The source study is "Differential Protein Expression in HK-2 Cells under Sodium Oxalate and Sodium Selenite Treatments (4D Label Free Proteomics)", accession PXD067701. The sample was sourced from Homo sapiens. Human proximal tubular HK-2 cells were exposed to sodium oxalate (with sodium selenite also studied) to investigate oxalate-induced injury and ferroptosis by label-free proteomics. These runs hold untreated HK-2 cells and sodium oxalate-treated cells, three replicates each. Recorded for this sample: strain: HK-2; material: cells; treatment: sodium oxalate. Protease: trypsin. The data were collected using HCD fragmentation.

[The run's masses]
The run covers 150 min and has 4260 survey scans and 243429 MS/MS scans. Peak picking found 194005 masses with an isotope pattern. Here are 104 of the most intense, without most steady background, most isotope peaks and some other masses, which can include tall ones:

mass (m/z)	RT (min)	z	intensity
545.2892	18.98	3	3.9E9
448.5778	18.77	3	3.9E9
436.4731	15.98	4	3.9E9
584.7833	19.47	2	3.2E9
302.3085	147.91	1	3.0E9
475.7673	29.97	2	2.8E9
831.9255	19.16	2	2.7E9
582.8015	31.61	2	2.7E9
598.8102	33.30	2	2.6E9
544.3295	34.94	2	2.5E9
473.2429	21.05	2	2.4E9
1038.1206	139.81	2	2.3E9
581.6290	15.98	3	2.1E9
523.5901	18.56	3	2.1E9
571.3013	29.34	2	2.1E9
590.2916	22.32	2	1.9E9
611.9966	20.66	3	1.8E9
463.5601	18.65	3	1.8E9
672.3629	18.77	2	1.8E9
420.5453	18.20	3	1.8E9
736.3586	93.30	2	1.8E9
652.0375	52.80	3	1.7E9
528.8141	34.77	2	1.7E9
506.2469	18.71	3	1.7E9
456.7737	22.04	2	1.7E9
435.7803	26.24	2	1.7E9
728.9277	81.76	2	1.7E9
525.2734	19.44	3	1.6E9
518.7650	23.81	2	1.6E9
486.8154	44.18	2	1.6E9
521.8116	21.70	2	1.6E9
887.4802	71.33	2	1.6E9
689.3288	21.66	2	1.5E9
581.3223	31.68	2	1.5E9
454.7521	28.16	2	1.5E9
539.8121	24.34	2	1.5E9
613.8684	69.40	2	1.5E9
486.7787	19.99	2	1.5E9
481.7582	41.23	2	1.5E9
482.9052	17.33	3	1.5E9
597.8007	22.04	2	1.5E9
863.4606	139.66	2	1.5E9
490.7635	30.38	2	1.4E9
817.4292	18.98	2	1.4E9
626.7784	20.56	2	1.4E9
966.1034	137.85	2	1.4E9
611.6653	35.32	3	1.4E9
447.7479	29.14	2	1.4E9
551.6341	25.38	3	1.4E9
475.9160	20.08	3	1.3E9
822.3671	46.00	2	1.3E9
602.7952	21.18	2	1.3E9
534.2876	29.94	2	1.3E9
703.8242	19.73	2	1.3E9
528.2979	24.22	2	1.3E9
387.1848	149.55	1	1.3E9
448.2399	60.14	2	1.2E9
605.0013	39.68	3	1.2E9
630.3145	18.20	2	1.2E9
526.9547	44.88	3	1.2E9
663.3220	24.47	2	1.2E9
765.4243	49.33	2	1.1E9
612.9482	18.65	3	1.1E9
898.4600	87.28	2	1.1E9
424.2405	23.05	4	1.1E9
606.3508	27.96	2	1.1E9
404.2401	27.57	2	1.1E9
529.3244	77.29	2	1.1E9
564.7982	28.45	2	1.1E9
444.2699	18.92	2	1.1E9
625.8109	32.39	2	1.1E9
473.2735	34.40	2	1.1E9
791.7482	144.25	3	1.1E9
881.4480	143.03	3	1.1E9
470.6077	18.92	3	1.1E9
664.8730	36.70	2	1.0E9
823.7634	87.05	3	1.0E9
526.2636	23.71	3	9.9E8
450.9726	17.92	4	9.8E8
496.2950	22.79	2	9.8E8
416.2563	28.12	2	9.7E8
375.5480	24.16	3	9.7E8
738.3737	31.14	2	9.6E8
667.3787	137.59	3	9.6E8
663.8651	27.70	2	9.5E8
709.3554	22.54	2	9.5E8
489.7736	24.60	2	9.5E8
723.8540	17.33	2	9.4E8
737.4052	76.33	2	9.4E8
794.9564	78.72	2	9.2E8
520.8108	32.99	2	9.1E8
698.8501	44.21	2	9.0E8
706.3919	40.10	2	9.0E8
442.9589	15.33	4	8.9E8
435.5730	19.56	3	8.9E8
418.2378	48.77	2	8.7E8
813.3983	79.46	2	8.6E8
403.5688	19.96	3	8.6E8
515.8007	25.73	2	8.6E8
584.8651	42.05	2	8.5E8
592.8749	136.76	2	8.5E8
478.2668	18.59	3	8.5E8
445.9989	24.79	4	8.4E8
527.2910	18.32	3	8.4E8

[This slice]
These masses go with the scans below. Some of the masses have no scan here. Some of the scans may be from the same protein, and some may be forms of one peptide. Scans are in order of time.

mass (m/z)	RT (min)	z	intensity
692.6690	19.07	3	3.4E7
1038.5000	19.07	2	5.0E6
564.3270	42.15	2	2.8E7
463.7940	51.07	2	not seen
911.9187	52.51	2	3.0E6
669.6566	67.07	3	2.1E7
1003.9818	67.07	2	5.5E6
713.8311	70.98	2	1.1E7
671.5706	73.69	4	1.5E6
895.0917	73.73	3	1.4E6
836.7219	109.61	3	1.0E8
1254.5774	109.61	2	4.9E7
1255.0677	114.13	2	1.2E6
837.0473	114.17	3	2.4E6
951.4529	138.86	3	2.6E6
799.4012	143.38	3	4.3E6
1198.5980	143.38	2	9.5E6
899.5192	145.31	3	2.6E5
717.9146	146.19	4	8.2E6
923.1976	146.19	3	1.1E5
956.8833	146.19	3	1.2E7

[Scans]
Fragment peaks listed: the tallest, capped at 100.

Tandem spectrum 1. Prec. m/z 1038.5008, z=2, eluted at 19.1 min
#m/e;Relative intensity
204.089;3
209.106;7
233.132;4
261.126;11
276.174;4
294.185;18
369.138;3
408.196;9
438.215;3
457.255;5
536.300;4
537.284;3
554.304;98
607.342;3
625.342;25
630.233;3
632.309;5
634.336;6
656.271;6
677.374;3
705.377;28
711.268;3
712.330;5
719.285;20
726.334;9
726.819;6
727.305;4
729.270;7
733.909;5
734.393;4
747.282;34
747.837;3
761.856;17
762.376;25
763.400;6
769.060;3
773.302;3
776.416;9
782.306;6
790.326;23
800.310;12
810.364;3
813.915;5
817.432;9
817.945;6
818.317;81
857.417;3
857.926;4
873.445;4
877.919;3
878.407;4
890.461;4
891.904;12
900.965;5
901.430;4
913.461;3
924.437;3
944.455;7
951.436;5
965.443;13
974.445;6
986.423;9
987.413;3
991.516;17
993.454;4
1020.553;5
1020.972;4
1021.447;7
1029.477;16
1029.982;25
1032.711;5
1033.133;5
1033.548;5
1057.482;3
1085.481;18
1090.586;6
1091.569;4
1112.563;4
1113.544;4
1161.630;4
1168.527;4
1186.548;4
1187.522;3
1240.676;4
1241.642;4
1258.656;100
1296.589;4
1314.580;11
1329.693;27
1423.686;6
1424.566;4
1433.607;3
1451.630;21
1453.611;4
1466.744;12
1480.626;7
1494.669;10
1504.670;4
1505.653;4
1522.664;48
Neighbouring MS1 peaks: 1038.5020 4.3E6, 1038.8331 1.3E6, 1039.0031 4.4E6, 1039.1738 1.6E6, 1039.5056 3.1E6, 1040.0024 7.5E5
Best match: STSSSC[+57.0215]HAPAVTQHAPYFK
How sure: 99%
Protein: Thioredoxin-dependent peroxide reductase, mitochondrial (PRDX3, P30048)
Labelled peaks:
m/z 1258.656: y11
m/z 554.304: y4
m/z 818.317: b8
m/z 1522.664: b15
m/z 747.282: b7
m/z 1329.693: y12
m/z 625.342: y5
m/z 1029.982: precursor-NH3++
m/z 790.326: a8
m/z 1451.630: b14
m/z 719.285: a7
m/z 1085.481: b11
m/z 294.185: y2
m/z 761.856: b15++
m/z 991.516: y8
m/z 1029.477: precursor-H2O++
m/z 965.443: b18++
m/z 891.904: b17++
m/z 1466.744: y13
m/z 800.310: b8-H2O
m/z 1314.580: b13
m/z 261.126: int. PY
m/z 726.334: b14++
m/z 408.196: int. PYF
m/z 986.423: b10
m/z 729.270: b7-H2O
m/z 209.106: int. HA
m/z 944.455: y17++
m/z 634.336: int. PAVTQH
m/z 1090.586: y9
m/z 457.255: y3
m/z 813.915: y14++
m/z 1161.630: y10
m/z 1241.642: y11-NH3
m/z 1186.548: b12
m/z 1505.653: b15-NH3
m/z 1168.527: b12-H2O
m/z 276.174: y2-H2O
m/z 890.461: y7
m/z 233.132: int. PY-CO
m/z 1296.589: b13-H2O
m/z 1240.676: y11-H2O
m/z 873.445: y7-NH3
m/z 857.926: y15++ isotope
m/z 1504.670: b15-H2O
m/z 438.215: int. TQHA
m/z 1433.607: b14-H2O
m/z 857.417: y15++
m/z 369.138: int. C[+57.0215]HA
m/z 537.284: y9-NH3++
m/z 1057.482: a11
m/z 810.364: b16++

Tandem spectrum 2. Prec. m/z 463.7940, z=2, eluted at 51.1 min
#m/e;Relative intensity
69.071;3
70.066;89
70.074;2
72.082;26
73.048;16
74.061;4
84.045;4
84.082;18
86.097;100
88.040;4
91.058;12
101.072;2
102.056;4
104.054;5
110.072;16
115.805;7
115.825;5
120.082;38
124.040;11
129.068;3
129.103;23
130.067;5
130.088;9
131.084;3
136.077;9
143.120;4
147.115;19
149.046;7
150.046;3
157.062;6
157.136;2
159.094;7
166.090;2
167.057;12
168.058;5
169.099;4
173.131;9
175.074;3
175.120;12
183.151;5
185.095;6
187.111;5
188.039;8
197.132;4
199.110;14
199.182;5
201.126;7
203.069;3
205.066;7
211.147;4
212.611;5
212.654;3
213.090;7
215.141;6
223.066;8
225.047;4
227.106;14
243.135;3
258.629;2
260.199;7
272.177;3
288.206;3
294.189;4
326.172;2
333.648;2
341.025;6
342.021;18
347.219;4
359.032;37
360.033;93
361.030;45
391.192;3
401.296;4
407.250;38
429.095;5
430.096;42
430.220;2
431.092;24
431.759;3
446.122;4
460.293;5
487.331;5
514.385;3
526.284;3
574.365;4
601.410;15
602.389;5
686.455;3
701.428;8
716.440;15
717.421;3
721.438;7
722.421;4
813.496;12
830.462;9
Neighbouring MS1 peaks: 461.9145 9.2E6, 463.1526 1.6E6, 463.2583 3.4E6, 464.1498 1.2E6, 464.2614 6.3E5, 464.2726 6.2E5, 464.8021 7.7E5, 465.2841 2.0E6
Best match: IPDSLLIR
How sure: 60%
Protein: Adenylate kinase 2, mitochondrial (AK2, P54819), if the peptide is right
Labelled peaks:
m/z 86.097: imm(L/I)
m/z 70.066: imm(P)
m/z 407.250: y7++
m/z 716.440: y6
m/z 601.410: y5
m/z 813.496: y7
m/z 175.120: y1
m/z 183.151: a2
m/z 401.296: y3
m/z 88.040: imm(D)
m/z 211.147: b2
m/z 526.284: b5
m/z 288.206: y2
m/z 514.385: y4
m/z 326.172: b3

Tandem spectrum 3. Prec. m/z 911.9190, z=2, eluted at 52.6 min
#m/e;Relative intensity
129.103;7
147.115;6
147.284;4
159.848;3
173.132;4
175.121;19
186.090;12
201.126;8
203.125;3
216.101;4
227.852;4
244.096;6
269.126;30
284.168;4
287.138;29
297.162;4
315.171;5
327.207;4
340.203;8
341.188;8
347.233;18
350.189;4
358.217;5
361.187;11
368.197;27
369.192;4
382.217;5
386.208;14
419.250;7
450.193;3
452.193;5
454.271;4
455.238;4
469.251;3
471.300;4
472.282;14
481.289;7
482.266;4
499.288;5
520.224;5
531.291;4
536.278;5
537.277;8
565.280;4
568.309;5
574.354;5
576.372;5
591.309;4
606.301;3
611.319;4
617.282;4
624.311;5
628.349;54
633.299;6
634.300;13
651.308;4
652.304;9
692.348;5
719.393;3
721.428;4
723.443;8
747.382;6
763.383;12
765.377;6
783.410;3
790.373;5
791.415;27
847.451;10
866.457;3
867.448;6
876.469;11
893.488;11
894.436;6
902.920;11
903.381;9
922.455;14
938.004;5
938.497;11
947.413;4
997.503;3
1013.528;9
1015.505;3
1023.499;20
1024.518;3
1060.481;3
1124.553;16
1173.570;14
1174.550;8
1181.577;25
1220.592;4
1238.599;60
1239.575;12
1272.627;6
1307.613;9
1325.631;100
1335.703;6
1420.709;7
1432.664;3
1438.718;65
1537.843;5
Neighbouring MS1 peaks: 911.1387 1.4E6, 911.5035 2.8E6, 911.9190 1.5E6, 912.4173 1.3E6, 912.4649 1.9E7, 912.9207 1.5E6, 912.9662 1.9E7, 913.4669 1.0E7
Best match: ENFC[+57.0215]VC[+57.0215]HLATGDMLR
How sure: 90%
Protein: Adenylate kinase 2, mitochondrial (AK2, P54819)
Labelled peaks:
m/z 175.121: y1
m/z 1173.570: y10
m/z 763.383: y7
m/z 902.920: precursor-H2O++
m/z 876.469: y8
m/z 1013.528: y9
m/z 419.250: y3
m/z 244.096: b2
m/z 1272.627: y11
m/z 692.348: y6
m/z 790.373: y13++
m/z 216.101: a2
m/z 1432.664: y12

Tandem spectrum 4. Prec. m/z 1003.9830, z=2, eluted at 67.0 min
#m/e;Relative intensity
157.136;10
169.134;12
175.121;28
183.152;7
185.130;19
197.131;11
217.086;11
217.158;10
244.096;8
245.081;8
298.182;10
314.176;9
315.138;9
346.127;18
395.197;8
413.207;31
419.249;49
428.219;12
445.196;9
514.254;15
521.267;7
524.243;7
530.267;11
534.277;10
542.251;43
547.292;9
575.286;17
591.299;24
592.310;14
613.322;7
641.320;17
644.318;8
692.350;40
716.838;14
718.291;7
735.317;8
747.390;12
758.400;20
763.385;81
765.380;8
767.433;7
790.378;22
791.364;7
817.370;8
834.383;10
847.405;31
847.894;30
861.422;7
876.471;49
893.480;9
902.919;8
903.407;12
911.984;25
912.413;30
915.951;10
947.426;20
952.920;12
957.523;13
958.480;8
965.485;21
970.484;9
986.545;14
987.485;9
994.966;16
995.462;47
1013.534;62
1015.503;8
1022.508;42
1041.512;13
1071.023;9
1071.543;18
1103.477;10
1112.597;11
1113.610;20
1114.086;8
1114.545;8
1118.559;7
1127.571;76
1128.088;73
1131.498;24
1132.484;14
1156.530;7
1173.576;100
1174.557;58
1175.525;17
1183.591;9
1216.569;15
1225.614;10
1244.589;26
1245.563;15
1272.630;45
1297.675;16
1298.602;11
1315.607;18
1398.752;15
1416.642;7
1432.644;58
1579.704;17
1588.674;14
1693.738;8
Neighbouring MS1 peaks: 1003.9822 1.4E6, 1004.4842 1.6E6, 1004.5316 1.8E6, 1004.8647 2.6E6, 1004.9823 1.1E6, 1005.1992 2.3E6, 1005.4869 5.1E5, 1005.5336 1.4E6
Against scan 3, the neutral mass is about 184.13 Da heavier. The peaks in common include scan 3's y6, y7, y8, y9, y10, y11, y12 and y13++. Moved by the same mass: that scan's b2 to 428.219 (b4 here).
Best match: LAENFC[+57.0215]VC[+57.0215]HLATGDMLR
How sure: 99%
Protein: Adenylate kinase 2, mitochondrial (AK2, P54819)
Labelled peaks:
m/z 1173.576: y10
m/z 763.385: y7
m/z 1013.534: y9
m/z 1432.644: y12
m/z 876.471: y8
m/z 419.249: y3
m/z 995.462: precursor-NH3++
m/z 1272.630: y11
m/z 692.350: y6
m/z 847.405: y14++
m/z 175.121: y1
m/z 1244.589: b10
m/z 591.299: y5
m/z 1131.498: b9
m/z 790.378: y13++
m/z 947.426: y16++
m/z 185.130: b2
m/z 1315.607: b11
m/z 1579.704: y13
m/z 575.286: b5
m/z 994.966: precursor-H2O++
m/z 1216.569: a10
m/z 716.838: y12++
m/z 1588.674: b14
m/z 903.407: y15-NH3++
m/z 428.219: b4
m/z 1298.602: b11-NH3
m/z 534.277: y4
m/z 157.136: a2
m/z 834.383: b7
m/z 314.176: b3
m/z 547.292: a5
m/z 817.370: b7-NH3
m/z 902.919: y15-H2O++
m/z 735.317: b6
m/z 718.291: b6-NH3
m/z 1416.642: b12
m/z 1156.530: y10-NH3

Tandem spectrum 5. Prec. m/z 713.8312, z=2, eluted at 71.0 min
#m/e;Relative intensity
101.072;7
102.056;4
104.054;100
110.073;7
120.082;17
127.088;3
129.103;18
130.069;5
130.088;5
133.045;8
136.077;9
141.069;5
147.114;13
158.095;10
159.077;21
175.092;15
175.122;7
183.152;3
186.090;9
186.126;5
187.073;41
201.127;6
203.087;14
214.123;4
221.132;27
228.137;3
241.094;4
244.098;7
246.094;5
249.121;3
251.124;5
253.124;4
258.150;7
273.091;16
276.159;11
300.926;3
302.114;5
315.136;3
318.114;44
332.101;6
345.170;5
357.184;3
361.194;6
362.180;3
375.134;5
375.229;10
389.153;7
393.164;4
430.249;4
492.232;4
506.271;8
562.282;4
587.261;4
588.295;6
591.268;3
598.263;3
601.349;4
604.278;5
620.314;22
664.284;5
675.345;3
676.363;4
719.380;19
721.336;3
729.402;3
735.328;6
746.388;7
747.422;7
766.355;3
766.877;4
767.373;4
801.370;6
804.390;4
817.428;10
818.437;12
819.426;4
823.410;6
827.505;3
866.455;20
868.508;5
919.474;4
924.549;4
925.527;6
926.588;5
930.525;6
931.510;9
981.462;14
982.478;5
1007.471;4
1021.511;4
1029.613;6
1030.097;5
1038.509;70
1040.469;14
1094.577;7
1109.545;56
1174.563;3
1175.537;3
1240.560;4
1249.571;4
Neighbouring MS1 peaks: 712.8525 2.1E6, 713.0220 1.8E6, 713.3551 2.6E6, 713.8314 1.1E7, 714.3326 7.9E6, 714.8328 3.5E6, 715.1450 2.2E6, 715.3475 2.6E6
Best match: DAMAGDFVNMVEK
How sure: 99%
Protein: 60 kDa heat shock protein, mitochondrial (HSPD1, P10809)
Labelled peaks:
m/z 104.054: imm(M)
m/z 1038.509: y9
m/z 1109.545: y10
m/z 318.114: b3
m/z 187.073: b2
m/z 620.314: y5
m/z 159.077: a2
m/z 866.455: y7
m/z 719.380: y6
m/z 129.103: y1-H2O
m/z 120.082: imm(F)
m/z 175.092: int. AM-CO
m/z 203.087: int. AM
m/z 147.114: y1
m/z 276.159: y2
m/z 375.229: y3
m/z 506.271: y4
m/z 244.098: int. AGD
m/z 389.153: b4
m/z 258.150: y2-H2O
m/z 361.194: int. FVN
m/z 375.134: int. MAGD
m/z 246.094: int. NM
m/z 130.088: y1-NH3
m/z 186.126: int. VN-CO
m/z 492.232: int. FVNM
m/z 214.123: int. VN
m/z 102.056: imm(E)

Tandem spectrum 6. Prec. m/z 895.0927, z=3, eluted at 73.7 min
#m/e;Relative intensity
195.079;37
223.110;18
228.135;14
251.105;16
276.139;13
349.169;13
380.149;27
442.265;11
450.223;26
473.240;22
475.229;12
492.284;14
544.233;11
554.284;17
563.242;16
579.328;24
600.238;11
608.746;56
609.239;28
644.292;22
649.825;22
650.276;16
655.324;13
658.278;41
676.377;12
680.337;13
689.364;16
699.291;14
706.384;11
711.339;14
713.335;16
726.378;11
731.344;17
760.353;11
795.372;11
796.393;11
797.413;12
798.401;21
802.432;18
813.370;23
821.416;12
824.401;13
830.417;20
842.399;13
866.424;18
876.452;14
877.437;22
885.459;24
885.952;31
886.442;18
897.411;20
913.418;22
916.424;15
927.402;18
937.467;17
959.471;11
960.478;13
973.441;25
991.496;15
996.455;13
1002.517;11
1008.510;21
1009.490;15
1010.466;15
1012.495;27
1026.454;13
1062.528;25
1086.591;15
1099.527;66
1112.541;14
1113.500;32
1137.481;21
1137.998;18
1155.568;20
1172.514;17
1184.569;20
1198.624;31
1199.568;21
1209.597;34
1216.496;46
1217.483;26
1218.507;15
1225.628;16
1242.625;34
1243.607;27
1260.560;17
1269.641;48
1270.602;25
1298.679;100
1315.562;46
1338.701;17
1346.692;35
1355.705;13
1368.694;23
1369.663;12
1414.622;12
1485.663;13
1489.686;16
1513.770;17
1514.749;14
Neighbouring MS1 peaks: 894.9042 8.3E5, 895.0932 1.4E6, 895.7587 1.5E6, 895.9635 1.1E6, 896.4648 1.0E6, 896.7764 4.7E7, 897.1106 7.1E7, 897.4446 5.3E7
Best match: ANEFHDVNC[+57.0215]EVVAVSVDSHFSHLA
How sure: 90%
Protein: Thioredoxin-dependent peroxide reductase, mitochondrial (PRDX3, P30048)
Labelled peaks:
m/z 1099.527: y10
m/z 608.746: b10++
m/z 1269.641: y12
m/z 1216.496: b10
m/z 1315.562: b11
m/z 658.278: b11++
m/z 1012.495: y9
m/z 1368.694: y13
m/z 813.370: b7
m/z 913.418: y8
m/z 798.401: y7
m/z 927.402: b8
m/z 1172.514: b21++
m/z 699.291: b12-NH3++
m/z 1485.663: b13
m/z 1414.622: b12
m/z 544.233: b9++
m/z 600.238: b10-NH3++

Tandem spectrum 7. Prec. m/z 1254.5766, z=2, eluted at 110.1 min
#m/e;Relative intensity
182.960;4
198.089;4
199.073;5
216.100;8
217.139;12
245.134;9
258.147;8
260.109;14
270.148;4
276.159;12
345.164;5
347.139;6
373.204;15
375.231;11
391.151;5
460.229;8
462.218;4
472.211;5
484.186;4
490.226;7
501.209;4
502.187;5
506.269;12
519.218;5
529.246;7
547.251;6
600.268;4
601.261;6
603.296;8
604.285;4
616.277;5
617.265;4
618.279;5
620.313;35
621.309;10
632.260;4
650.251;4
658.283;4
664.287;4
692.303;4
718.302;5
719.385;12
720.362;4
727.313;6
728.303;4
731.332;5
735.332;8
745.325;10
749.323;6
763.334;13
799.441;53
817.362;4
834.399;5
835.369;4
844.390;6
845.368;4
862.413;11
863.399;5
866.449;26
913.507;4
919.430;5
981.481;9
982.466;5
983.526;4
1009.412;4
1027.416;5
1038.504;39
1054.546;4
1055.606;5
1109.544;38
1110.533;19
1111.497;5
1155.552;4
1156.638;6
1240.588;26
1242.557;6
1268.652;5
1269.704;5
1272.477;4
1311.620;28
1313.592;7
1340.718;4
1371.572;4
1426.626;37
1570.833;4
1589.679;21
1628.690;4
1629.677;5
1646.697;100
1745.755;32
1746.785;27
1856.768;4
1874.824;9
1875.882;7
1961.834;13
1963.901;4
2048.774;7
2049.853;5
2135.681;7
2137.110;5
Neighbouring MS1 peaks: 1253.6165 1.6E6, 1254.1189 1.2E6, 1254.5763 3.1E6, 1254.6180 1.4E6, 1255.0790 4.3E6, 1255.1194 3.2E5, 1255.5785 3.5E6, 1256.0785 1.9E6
Relative to scan 5, this peptide measures about 1081.49 Da heavier. Shared peaks include scan 5's y2, y3, y4, y5, y6, y7, y9 and y10.
Best match: IMQSSSEVGYDAMAGDFVNMVEK
How sure: 99%
Protein: 60 kDa heat shock protein, mitochondrial (HSPD1, P10809)
Labelled peaks:
m/z 1646.697: y15
m/z 1038.504: y9
m/z 1109.544: y10
m/z 1426.626: y13
m/z 620.313: y5
m/z 1311.620: y12
m/z 866.449: y7
m/z 1240.588: y11
m/z 1589.679: y14
m/z 260.109: int. MQ
m/z 763.334: b7
m/z 217.139: a2
m/z 719.385: y6
m/z 276.159: y2
m/z 506.269: y4
m/z 375.231: y3
m/z 862.413: b8
m/z 745.325: b7-H2O
m/z 245.134: b2
m/z 981.481: y8
m/z 1874.824: y17
m/z 216.100: int. QS
m/z 258.147: y2-H2O
m/z 460.229: b4
m/z 603.296: y5-NH3
m/z 529.246: b5-H2O
m/z 844.390: b8-H2O
m/z 547.251: b5
m/z 347.139: int. MQS
m/z 1629.677: y15-NH3
m/z 345.164: int. VNM
m/z 391.151: int. SSSE
m/z 616.277: b6-H2O
m/z 919.430: b9
m/z 617.265: b6-NH3
m/z 198.089: int. QS-H2O
m/z 845.368: b8-NH3
m/z 1628.690: y15-H2O

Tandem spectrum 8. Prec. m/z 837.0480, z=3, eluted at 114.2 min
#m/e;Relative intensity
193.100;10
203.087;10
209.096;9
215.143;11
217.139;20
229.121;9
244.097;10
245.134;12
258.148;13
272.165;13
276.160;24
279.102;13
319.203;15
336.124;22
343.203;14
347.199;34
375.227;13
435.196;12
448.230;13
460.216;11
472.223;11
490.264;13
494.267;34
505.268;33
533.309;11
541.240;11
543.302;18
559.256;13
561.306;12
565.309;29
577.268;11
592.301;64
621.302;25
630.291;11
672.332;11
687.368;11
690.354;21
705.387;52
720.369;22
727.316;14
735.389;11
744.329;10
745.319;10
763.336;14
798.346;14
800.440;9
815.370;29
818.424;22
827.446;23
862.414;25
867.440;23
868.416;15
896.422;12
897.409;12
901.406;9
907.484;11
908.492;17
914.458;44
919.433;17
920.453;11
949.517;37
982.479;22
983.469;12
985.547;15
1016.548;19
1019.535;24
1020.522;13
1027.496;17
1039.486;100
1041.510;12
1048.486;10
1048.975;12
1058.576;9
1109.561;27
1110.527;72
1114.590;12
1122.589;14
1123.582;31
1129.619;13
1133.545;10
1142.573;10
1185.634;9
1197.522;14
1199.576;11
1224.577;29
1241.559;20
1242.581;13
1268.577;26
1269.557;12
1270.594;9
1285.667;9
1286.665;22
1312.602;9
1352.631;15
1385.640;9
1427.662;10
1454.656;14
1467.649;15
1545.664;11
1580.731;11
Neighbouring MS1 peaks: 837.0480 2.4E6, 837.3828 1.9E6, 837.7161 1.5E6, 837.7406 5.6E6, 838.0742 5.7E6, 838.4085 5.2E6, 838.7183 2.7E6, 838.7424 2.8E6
Against scan 7, the neutral mass is about 0.98 Da heavier. Recurring here: that scan's b2, b7, b8, b9, y2 and y3. Shifted by that mass: that scan's y5 to 621.302, y6 to 720.369, y7 to 867.440, y8 to 982.479, y9 to 1039.486.
Best match: IMQSSSEVGYDAMAGDFVN[+0.9840]MVEK
How sure: 95%
Protein: 60 kDa heat shock protein, mitochondrial (HSPD1, P10809)
Labelled peaks:
m/z 1039.486: y9
m/z 1110.527: y10
m/z 815.370: y15-H2O++
m/z 1268.577: b12
m/z 621.302: y5
m/z 862.414: b8
m/z 276.160: y2
m/z 867.440: y7
m/z 336.124: int. GYD
m/z 982.479: y8
m/z 720.369: y6
m/z 1241.559: y11
m/z 217.139: a2
m/z 919.433: b9
m/z 1197.522: b11
m/z 763.336: b7
m/z 258.148: y2-H2O
m/z 375.227: y3
m/z 245.134: b2
m/z 745.319: b7-H2O
m/z 244.097: int. AGD
m/z 901.406: b9-H2O
m/z 1312.602: y12

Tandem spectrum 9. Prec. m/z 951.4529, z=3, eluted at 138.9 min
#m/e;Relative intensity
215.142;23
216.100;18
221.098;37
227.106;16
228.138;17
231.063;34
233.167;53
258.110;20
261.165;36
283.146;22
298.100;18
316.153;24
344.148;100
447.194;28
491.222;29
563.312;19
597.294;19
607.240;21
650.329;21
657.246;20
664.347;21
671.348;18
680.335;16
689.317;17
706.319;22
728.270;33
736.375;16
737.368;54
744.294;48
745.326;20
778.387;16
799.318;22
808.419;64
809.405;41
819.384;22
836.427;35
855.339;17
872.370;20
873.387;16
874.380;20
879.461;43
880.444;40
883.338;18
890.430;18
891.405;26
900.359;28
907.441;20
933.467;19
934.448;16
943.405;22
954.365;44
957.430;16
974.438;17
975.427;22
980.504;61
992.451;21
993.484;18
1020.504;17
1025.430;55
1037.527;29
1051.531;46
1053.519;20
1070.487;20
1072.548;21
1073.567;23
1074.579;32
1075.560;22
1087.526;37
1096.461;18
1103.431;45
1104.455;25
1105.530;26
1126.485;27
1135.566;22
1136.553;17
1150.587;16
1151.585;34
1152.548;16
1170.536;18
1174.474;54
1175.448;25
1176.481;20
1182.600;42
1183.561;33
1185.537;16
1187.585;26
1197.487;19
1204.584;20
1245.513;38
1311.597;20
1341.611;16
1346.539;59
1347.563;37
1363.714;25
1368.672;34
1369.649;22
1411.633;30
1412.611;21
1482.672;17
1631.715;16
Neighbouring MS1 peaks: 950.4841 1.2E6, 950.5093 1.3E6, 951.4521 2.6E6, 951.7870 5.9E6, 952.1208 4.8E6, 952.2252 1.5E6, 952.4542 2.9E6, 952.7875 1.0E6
Best match: EK[+43.0058]LC[+57.0215]YVALDFENEM[+15.9949]ATAASSSSLEK
How sure: 40%
Protein: Actin, alpha cardiac muscle 1 (ACTC1, P68032) (or a close relative), if the peptide is right
Labelled peaks:
m/z 808.419: y8
m/z 980.504: y10
m/z 737.368: y7
m/z 1051.531: y11
m/z 1411.633: b11
m/z 706.319: b11++
m/z 1135.566: b9
m/z 283.146: b2-H2O
m/z 819.384: b6-NH3
m/z 650.329: y6
m/z 907.441: b7
m/z 563.312: y5
m/z 1020.504: b8

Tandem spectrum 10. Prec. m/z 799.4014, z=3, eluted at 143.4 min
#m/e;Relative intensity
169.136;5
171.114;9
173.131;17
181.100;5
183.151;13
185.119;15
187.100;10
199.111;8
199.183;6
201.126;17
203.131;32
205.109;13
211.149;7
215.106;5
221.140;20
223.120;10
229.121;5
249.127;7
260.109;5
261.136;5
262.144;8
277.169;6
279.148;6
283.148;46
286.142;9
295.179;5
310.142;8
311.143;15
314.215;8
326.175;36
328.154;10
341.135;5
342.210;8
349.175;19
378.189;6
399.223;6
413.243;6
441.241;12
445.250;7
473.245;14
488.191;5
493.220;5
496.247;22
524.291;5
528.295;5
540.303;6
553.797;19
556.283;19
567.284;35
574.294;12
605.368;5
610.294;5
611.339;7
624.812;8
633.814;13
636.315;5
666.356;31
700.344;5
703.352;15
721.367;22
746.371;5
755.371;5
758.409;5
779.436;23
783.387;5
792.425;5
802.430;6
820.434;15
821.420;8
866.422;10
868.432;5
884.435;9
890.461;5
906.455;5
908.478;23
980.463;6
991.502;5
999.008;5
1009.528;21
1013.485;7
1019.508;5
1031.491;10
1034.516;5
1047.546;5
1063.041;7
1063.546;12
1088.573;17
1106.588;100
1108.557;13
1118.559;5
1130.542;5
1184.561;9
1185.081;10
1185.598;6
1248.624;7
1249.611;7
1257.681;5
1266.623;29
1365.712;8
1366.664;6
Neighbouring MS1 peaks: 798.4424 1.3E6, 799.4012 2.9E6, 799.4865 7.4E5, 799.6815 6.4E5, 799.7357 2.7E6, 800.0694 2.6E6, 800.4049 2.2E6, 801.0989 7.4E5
Best match: FYPLDFTFVC[+57.0215]PTEIVAFSDK
How sure: 99%
Protein: Thioredoxin-dependent peroxide reductase, mitochondrial (PRDX3, P30048)
Labelled peaks:
m/z 1106.588: y10
m/z 283.148: a2
m/z 326.175: int. PLD
m/z 567.284: y5
m/z 666.356: y6
m/z 1266.623: y11
m/z 908.478: y8
m/z 779.436: y7
m/z 496.247: y4
m/z 721.367: int. PLDFTF
m/z 1009.528: y9
m/z 553.797: y10++
m/z 349.175: y3
m/z 1088.573: y10-H2O
m/z 201.126: int. LD-CO
m/z 311.143: b2
m/z 473.245: int. PLDF
m/z 183.151: int. PL-CO
m/z 633.814: y11++
m/z 441.241: int. PTEI
m/z 574.294: int. PLDFT
m/z 328.154: int. PTE
m/z 1031.491: b8
m/z 866.422: b7-H2O
m/z 171.114: int. VA
m/z 884.435: b7
m/z 624.812: y11-H2O++
m/z 199.111: int. PT
m/z 310.142: int. PTE-H2O
m/z 262.144: y2
m/z 1365.712: y12
m/z 211.149: int. PL
m/z 1248.624: y11-H2O
m/z 1013.485: b8-H2O
m/z 249.127: int. FT
m/z 1249.611: y11-NH3
m/z 413.243: int. EIVA
m/z 229.121: int. LD
m/z 991.502: y9-H2O
m/z 783.387: b6
m/z 181.100: int. PT-H2O
m/z 488.191: int. C[+57.0215]PTE
m/z 636.315: b5
m/z 890.461: y8-H2O
m/z 1034.516: y18-H2O++
m/z 260.109: int. VC[+57.0215]

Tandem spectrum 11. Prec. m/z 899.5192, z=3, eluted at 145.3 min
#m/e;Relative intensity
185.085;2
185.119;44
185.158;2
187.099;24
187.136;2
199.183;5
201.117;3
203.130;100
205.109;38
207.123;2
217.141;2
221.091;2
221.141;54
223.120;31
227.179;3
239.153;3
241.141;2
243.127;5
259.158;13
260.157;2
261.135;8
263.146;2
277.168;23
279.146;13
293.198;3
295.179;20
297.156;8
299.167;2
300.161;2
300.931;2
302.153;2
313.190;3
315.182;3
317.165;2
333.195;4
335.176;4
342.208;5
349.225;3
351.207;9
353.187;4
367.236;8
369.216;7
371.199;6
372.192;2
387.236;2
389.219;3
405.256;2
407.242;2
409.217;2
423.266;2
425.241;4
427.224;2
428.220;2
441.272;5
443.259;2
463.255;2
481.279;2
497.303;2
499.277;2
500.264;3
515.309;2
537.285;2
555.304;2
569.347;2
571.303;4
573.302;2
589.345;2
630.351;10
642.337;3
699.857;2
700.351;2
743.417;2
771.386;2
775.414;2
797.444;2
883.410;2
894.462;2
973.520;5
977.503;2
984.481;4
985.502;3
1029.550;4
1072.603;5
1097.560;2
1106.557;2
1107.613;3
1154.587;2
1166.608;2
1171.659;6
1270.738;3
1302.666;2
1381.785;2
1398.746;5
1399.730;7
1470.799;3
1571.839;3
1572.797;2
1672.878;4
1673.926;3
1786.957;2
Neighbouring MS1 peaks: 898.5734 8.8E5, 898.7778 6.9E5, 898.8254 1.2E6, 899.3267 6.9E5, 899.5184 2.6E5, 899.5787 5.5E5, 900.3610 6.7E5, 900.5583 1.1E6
Best match: LLDAAGVASLLTTAEVVVTEIPKEEK
How sure: 75%
Protein: 60 kDa heat shock protein, mitochondrial (HSPD1, P10809), if the peptide is right
Labelled peaks:
m/z 630.351: y5
m/z 1171.659: y10
m/z 199.183: a2
m/z 973.520: y8
m/z 1072.603: y9
m/z 342.208: b3
m/z 1672.878: y15
m/z 1470.799: y13
m/z 227.179: b2
m/z 1270.738: y11
m/z 1571.839: y14
m/z 743.417: y6
m/z 428.220: y7-NH3++

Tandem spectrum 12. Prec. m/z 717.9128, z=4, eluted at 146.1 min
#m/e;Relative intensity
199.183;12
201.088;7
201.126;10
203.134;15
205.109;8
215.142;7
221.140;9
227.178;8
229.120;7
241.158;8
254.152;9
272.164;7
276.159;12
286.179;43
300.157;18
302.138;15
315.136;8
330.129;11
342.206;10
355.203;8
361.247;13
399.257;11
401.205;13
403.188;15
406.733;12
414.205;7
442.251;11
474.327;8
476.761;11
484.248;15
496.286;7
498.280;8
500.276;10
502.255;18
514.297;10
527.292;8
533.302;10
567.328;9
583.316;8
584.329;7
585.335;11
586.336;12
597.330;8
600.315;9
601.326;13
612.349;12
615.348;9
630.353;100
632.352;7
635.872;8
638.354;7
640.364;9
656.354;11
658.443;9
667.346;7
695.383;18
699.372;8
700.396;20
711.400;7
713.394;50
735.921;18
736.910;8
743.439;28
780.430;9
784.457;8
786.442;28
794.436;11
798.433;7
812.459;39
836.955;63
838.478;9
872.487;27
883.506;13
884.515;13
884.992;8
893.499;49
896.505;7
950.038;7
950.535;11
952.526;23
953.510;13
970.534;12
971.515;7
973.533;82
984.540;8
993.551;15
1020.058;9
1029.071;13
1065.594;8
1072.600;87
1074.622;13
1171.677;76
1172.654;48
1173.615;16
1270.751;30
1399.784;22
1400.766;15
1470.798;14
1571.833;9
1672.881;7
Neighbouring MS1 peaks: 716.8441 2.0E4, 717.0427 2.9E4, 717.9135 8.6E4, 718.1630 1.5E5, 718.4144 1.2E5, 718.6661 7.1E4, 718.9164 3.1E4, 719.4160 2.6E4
Best match: TALLDAAGVASLLTTAEVVVTEIPKEEK
How sure: 99%
Protein: 60 kDa heat shock protein, mitochondrial (HSPD1, P10809)
Labelled peaks:
m/z 630.353: y5
m/z 1072.600: y9
m/z 973.533: y8
m/z 1171.677: y10
m/z 836.955: y15++
m/z 713.394: b8
m/z 893.499: y16++
m/z 286.179: b3
m/z 812.459: b9
m/z 1270.751: y11
m/z 743.439: y6
m/z 786.442: y14++
m/z 872.487: y7
m/z 952.526: b11-H2O
m/z 1399.784: y12
m/z 700.396: y12++
m/z 735.921: y13++
m/z 695.383: b8-H2O
m/z 300.157: int. LDA
m/z 302.138: int. TAE
m/z 484.248: int. PKEE
m/z 403.188: int. TTAE
m/z 993.551: y18++
m/z 1470.798: y13
m/z 884.515: y16-H2O++
m/z 883.506: b10
m/z 1029.071: y19++
m/z 401.205: int. TAEV
m/z 970.534: b11
m/z 586.336: y10++
m/z 276.159: y2
m/z 612.349: y5-H2O
m/z 199.183: int. LL-CO
m/z 950.535: y17++ isotope
m/z 399.257: b4
m/z 585.335: b6
m/z 794.436: b9-H2O
m/z 656.354: b7
m/z 514.297: b5
m/z 201.126: int. SL
m/z 342.206: int. LLD
m/z 533.302: y4
m/z 1020.058: y19-H2O++
m/z 254.152: int. ASL-H2O
m/z 567.328: b6-H2O
m/z 1571.833: y14
m/z 315.136: int. DAAG
m/z 635.872: y11++
m/z 984.540: y18-H2O++
m/z 227.178: int. LL
m/z 1065.594: b12-H2O
m/z 355.203: int. PKE
m/z 884.992: y16-NH3++
m/z 229.120: int. LD
m/z 1672.881: y15
m/z 201.088: int. AE
m/z 638.354: b7-H2O
m/z 272.164: int. ASL
m/z 496.286: b5-H2O
m/z 215.142: int. LT
m/z 950.038: y17++

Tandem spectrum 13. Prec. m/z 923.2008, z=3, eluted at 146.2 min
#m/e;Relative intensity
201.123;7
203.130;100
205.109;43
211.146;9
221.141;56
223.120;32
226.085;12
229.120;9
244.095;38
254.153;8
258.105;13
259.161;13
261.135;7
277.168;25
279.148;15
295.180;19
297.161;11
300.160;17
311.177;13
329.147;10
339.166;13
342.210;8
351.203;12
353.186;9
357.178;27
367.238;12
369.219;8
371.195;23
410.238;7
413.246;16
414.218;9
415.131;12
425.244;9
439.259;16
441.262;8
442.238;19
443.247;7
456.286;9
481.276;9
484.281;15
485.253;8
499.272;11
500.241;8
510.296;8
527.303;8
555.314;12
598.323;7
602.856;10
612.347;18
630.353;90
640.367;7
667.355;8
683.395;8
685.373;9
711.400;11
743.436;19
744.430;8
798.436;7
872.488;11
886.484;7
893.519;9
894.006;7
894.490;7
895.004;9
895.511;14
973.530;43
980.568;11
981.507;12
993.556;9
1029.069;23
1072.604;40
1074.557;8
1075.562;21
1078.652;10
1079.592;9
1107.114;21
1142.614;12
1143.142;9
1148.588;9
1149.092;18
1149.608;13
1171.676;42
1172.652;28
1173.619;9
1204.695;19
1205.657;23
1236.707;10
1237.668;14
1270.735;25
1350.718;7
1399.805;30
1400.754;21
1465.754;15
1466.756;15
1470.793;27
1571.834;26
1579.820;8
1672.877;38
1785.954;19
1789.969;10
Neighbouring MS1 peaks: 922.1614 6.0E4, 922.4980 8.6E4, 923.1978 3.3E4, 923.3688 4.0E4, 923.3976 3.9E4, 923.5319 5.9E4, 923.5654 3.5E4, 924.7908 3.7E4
Compared with scan 12, this peptide measures about 101.04 Da lighter. The two peak together, so the shorter may have broken off the longer in the ion source. Shared peaks include scan 12's y9, y10, y11, y13, y14, y15, y18++ and y19++. Shifted by that mass: that scan's b5 to 413.246 (b4 here), b6 to 484.281 (b5 here), b7 to 555.314 (b6 here), b8 to 612.347 (b7 here).
Best match: ALLDAAGVASLLTTAEVVVTEIPKEEK
How sure: 99%
Protein: 60 kDa heat shock protein, mitochondrial (HSPD1, P10809)
Labelled peaks:
m/z 630.353: y5
m/z 973.530: y8
m/z 1171.676: y10
m/z 1072.604: y9
m/z 1672.877: y15
m/z 1470.793: y13
m/z 1571.834: y14
m/z 1270.735: y11
m/z 371.195: int. LDAA
m/z 1029.069: y19++
m/z 1107.114: y21++
m/z 743.436: y6
m/z 1785.954: y16
m/z 612.347: b7
m/z 300.160: int. LDA
m/z 413.246: b4
m/z 484.281: b5
m/z 1237.668: b25-H2O++
m/z 555.314: b6
m/z 1142.614: y22++
m/z 872.488: y7
m/z 711.400: b8
m/z 456.286: a5
m/z 993.556: y18++

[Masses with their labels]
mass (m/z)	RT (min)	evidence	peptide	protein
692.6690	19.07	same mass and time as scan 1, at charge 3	STSSSC[+57.0215]HAPAVTQHAPYFK	PRDX3
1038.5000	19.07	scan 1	STSSSC[+57.0215]HAPAVTQHAPYFK	PRDX3
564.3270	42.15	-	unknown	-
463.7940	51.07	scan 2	IPDSLLIR (uncertain)	AK2, if the peptide is right
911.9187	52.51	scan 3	ENFC[+57.0215]VC[+57.0215]HLATGDMLR	AK2
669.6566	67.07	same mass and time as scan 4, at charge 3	LAENFC[+57.0215]VC[+57.0215]HLATGDMLR	AK2
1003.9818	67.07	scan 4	LAENFC[+57.0215]VC[+57.0215]HLATGDMLR	AK2
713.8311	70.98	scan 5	DAMAGDFVNMVEK	HSPD1
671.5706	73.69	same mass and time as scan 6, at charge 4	ANEFHDVNC[+57.0215]EVVAVSVDSHFSHLA	PRDX3
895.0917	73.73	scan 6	ANEFHDVNC[+57.0215]EVVAVSVDSHFSHLA	PRDX3
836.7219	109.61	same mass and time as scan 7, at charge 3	IMQSSSEVGYDAMAGDFVNMVEK	HSPD1
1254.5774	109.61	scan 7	IMQSSSEVGYDAMAGDFVNMVEK	HSPD1
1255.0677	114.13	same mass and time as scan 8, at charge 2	IMQSSSEVGYDAMAGDFVN[+0.9840]MVEK	HSPD1
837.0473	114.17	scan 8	IMQSSSEVGYDAMAGDFVN[+0.9840]MVEK	HSPD1
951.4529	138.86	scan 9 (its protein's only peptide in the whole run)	EK[+43.0058]LC[+57.0215]YVALDFENEM[+15.9949]ATAASSSSLEK (only a guess)	ACTC1 (or a close relative), if the peptide is right (rests on one peptide)
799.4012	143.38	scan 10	FYPLDFTFVC[+57.0215]PTEIVAFSDK	PRDX3
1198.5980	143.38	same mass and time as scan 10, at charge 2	FYPLDFTFVC[+57.0215]PTEIVAFSDK	PRDX3
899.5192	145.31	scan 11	LLDAAGVASLLTTAEVVVTEIPKEEK (uncertain)	HSPD1, if the peptide is right
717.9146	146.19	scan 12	TALLDAAGVASLLTTAEVVVTEIPKEEK	HSPD1
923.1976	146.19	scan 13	ALLDAAGVASLLTTAEVVVTEIPKEEK	HSPD1
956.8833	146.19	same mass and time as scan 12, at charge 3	TALLDAAGVASLLTTAEVVVTEIPKEEK	HSPD1

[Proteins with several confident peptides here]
- Scans 1, 6 and 10: 3 peptides of Thioredoxin-dependent peroxide reductase, mitochondrial (PRDX3, P30048). These scans cover residues 55-73 and 99-142 of its 256 residues.
- Scans 3 and 4: 2 peptides of Adenylate kinase 2, mitochondrial (AK2, P54819). These scans cover residues 35-51 of its 239 residues. Scan 2 may belong here too.
- Scans 5, 7, 8, 12 and 13: 4 peptides of 60 kDa heat shock protein, mitochondrial (HSPD1, P10809). These scans cover residues 494-516 and 527-554 of its 573 residues. Scan 11 may belong here too.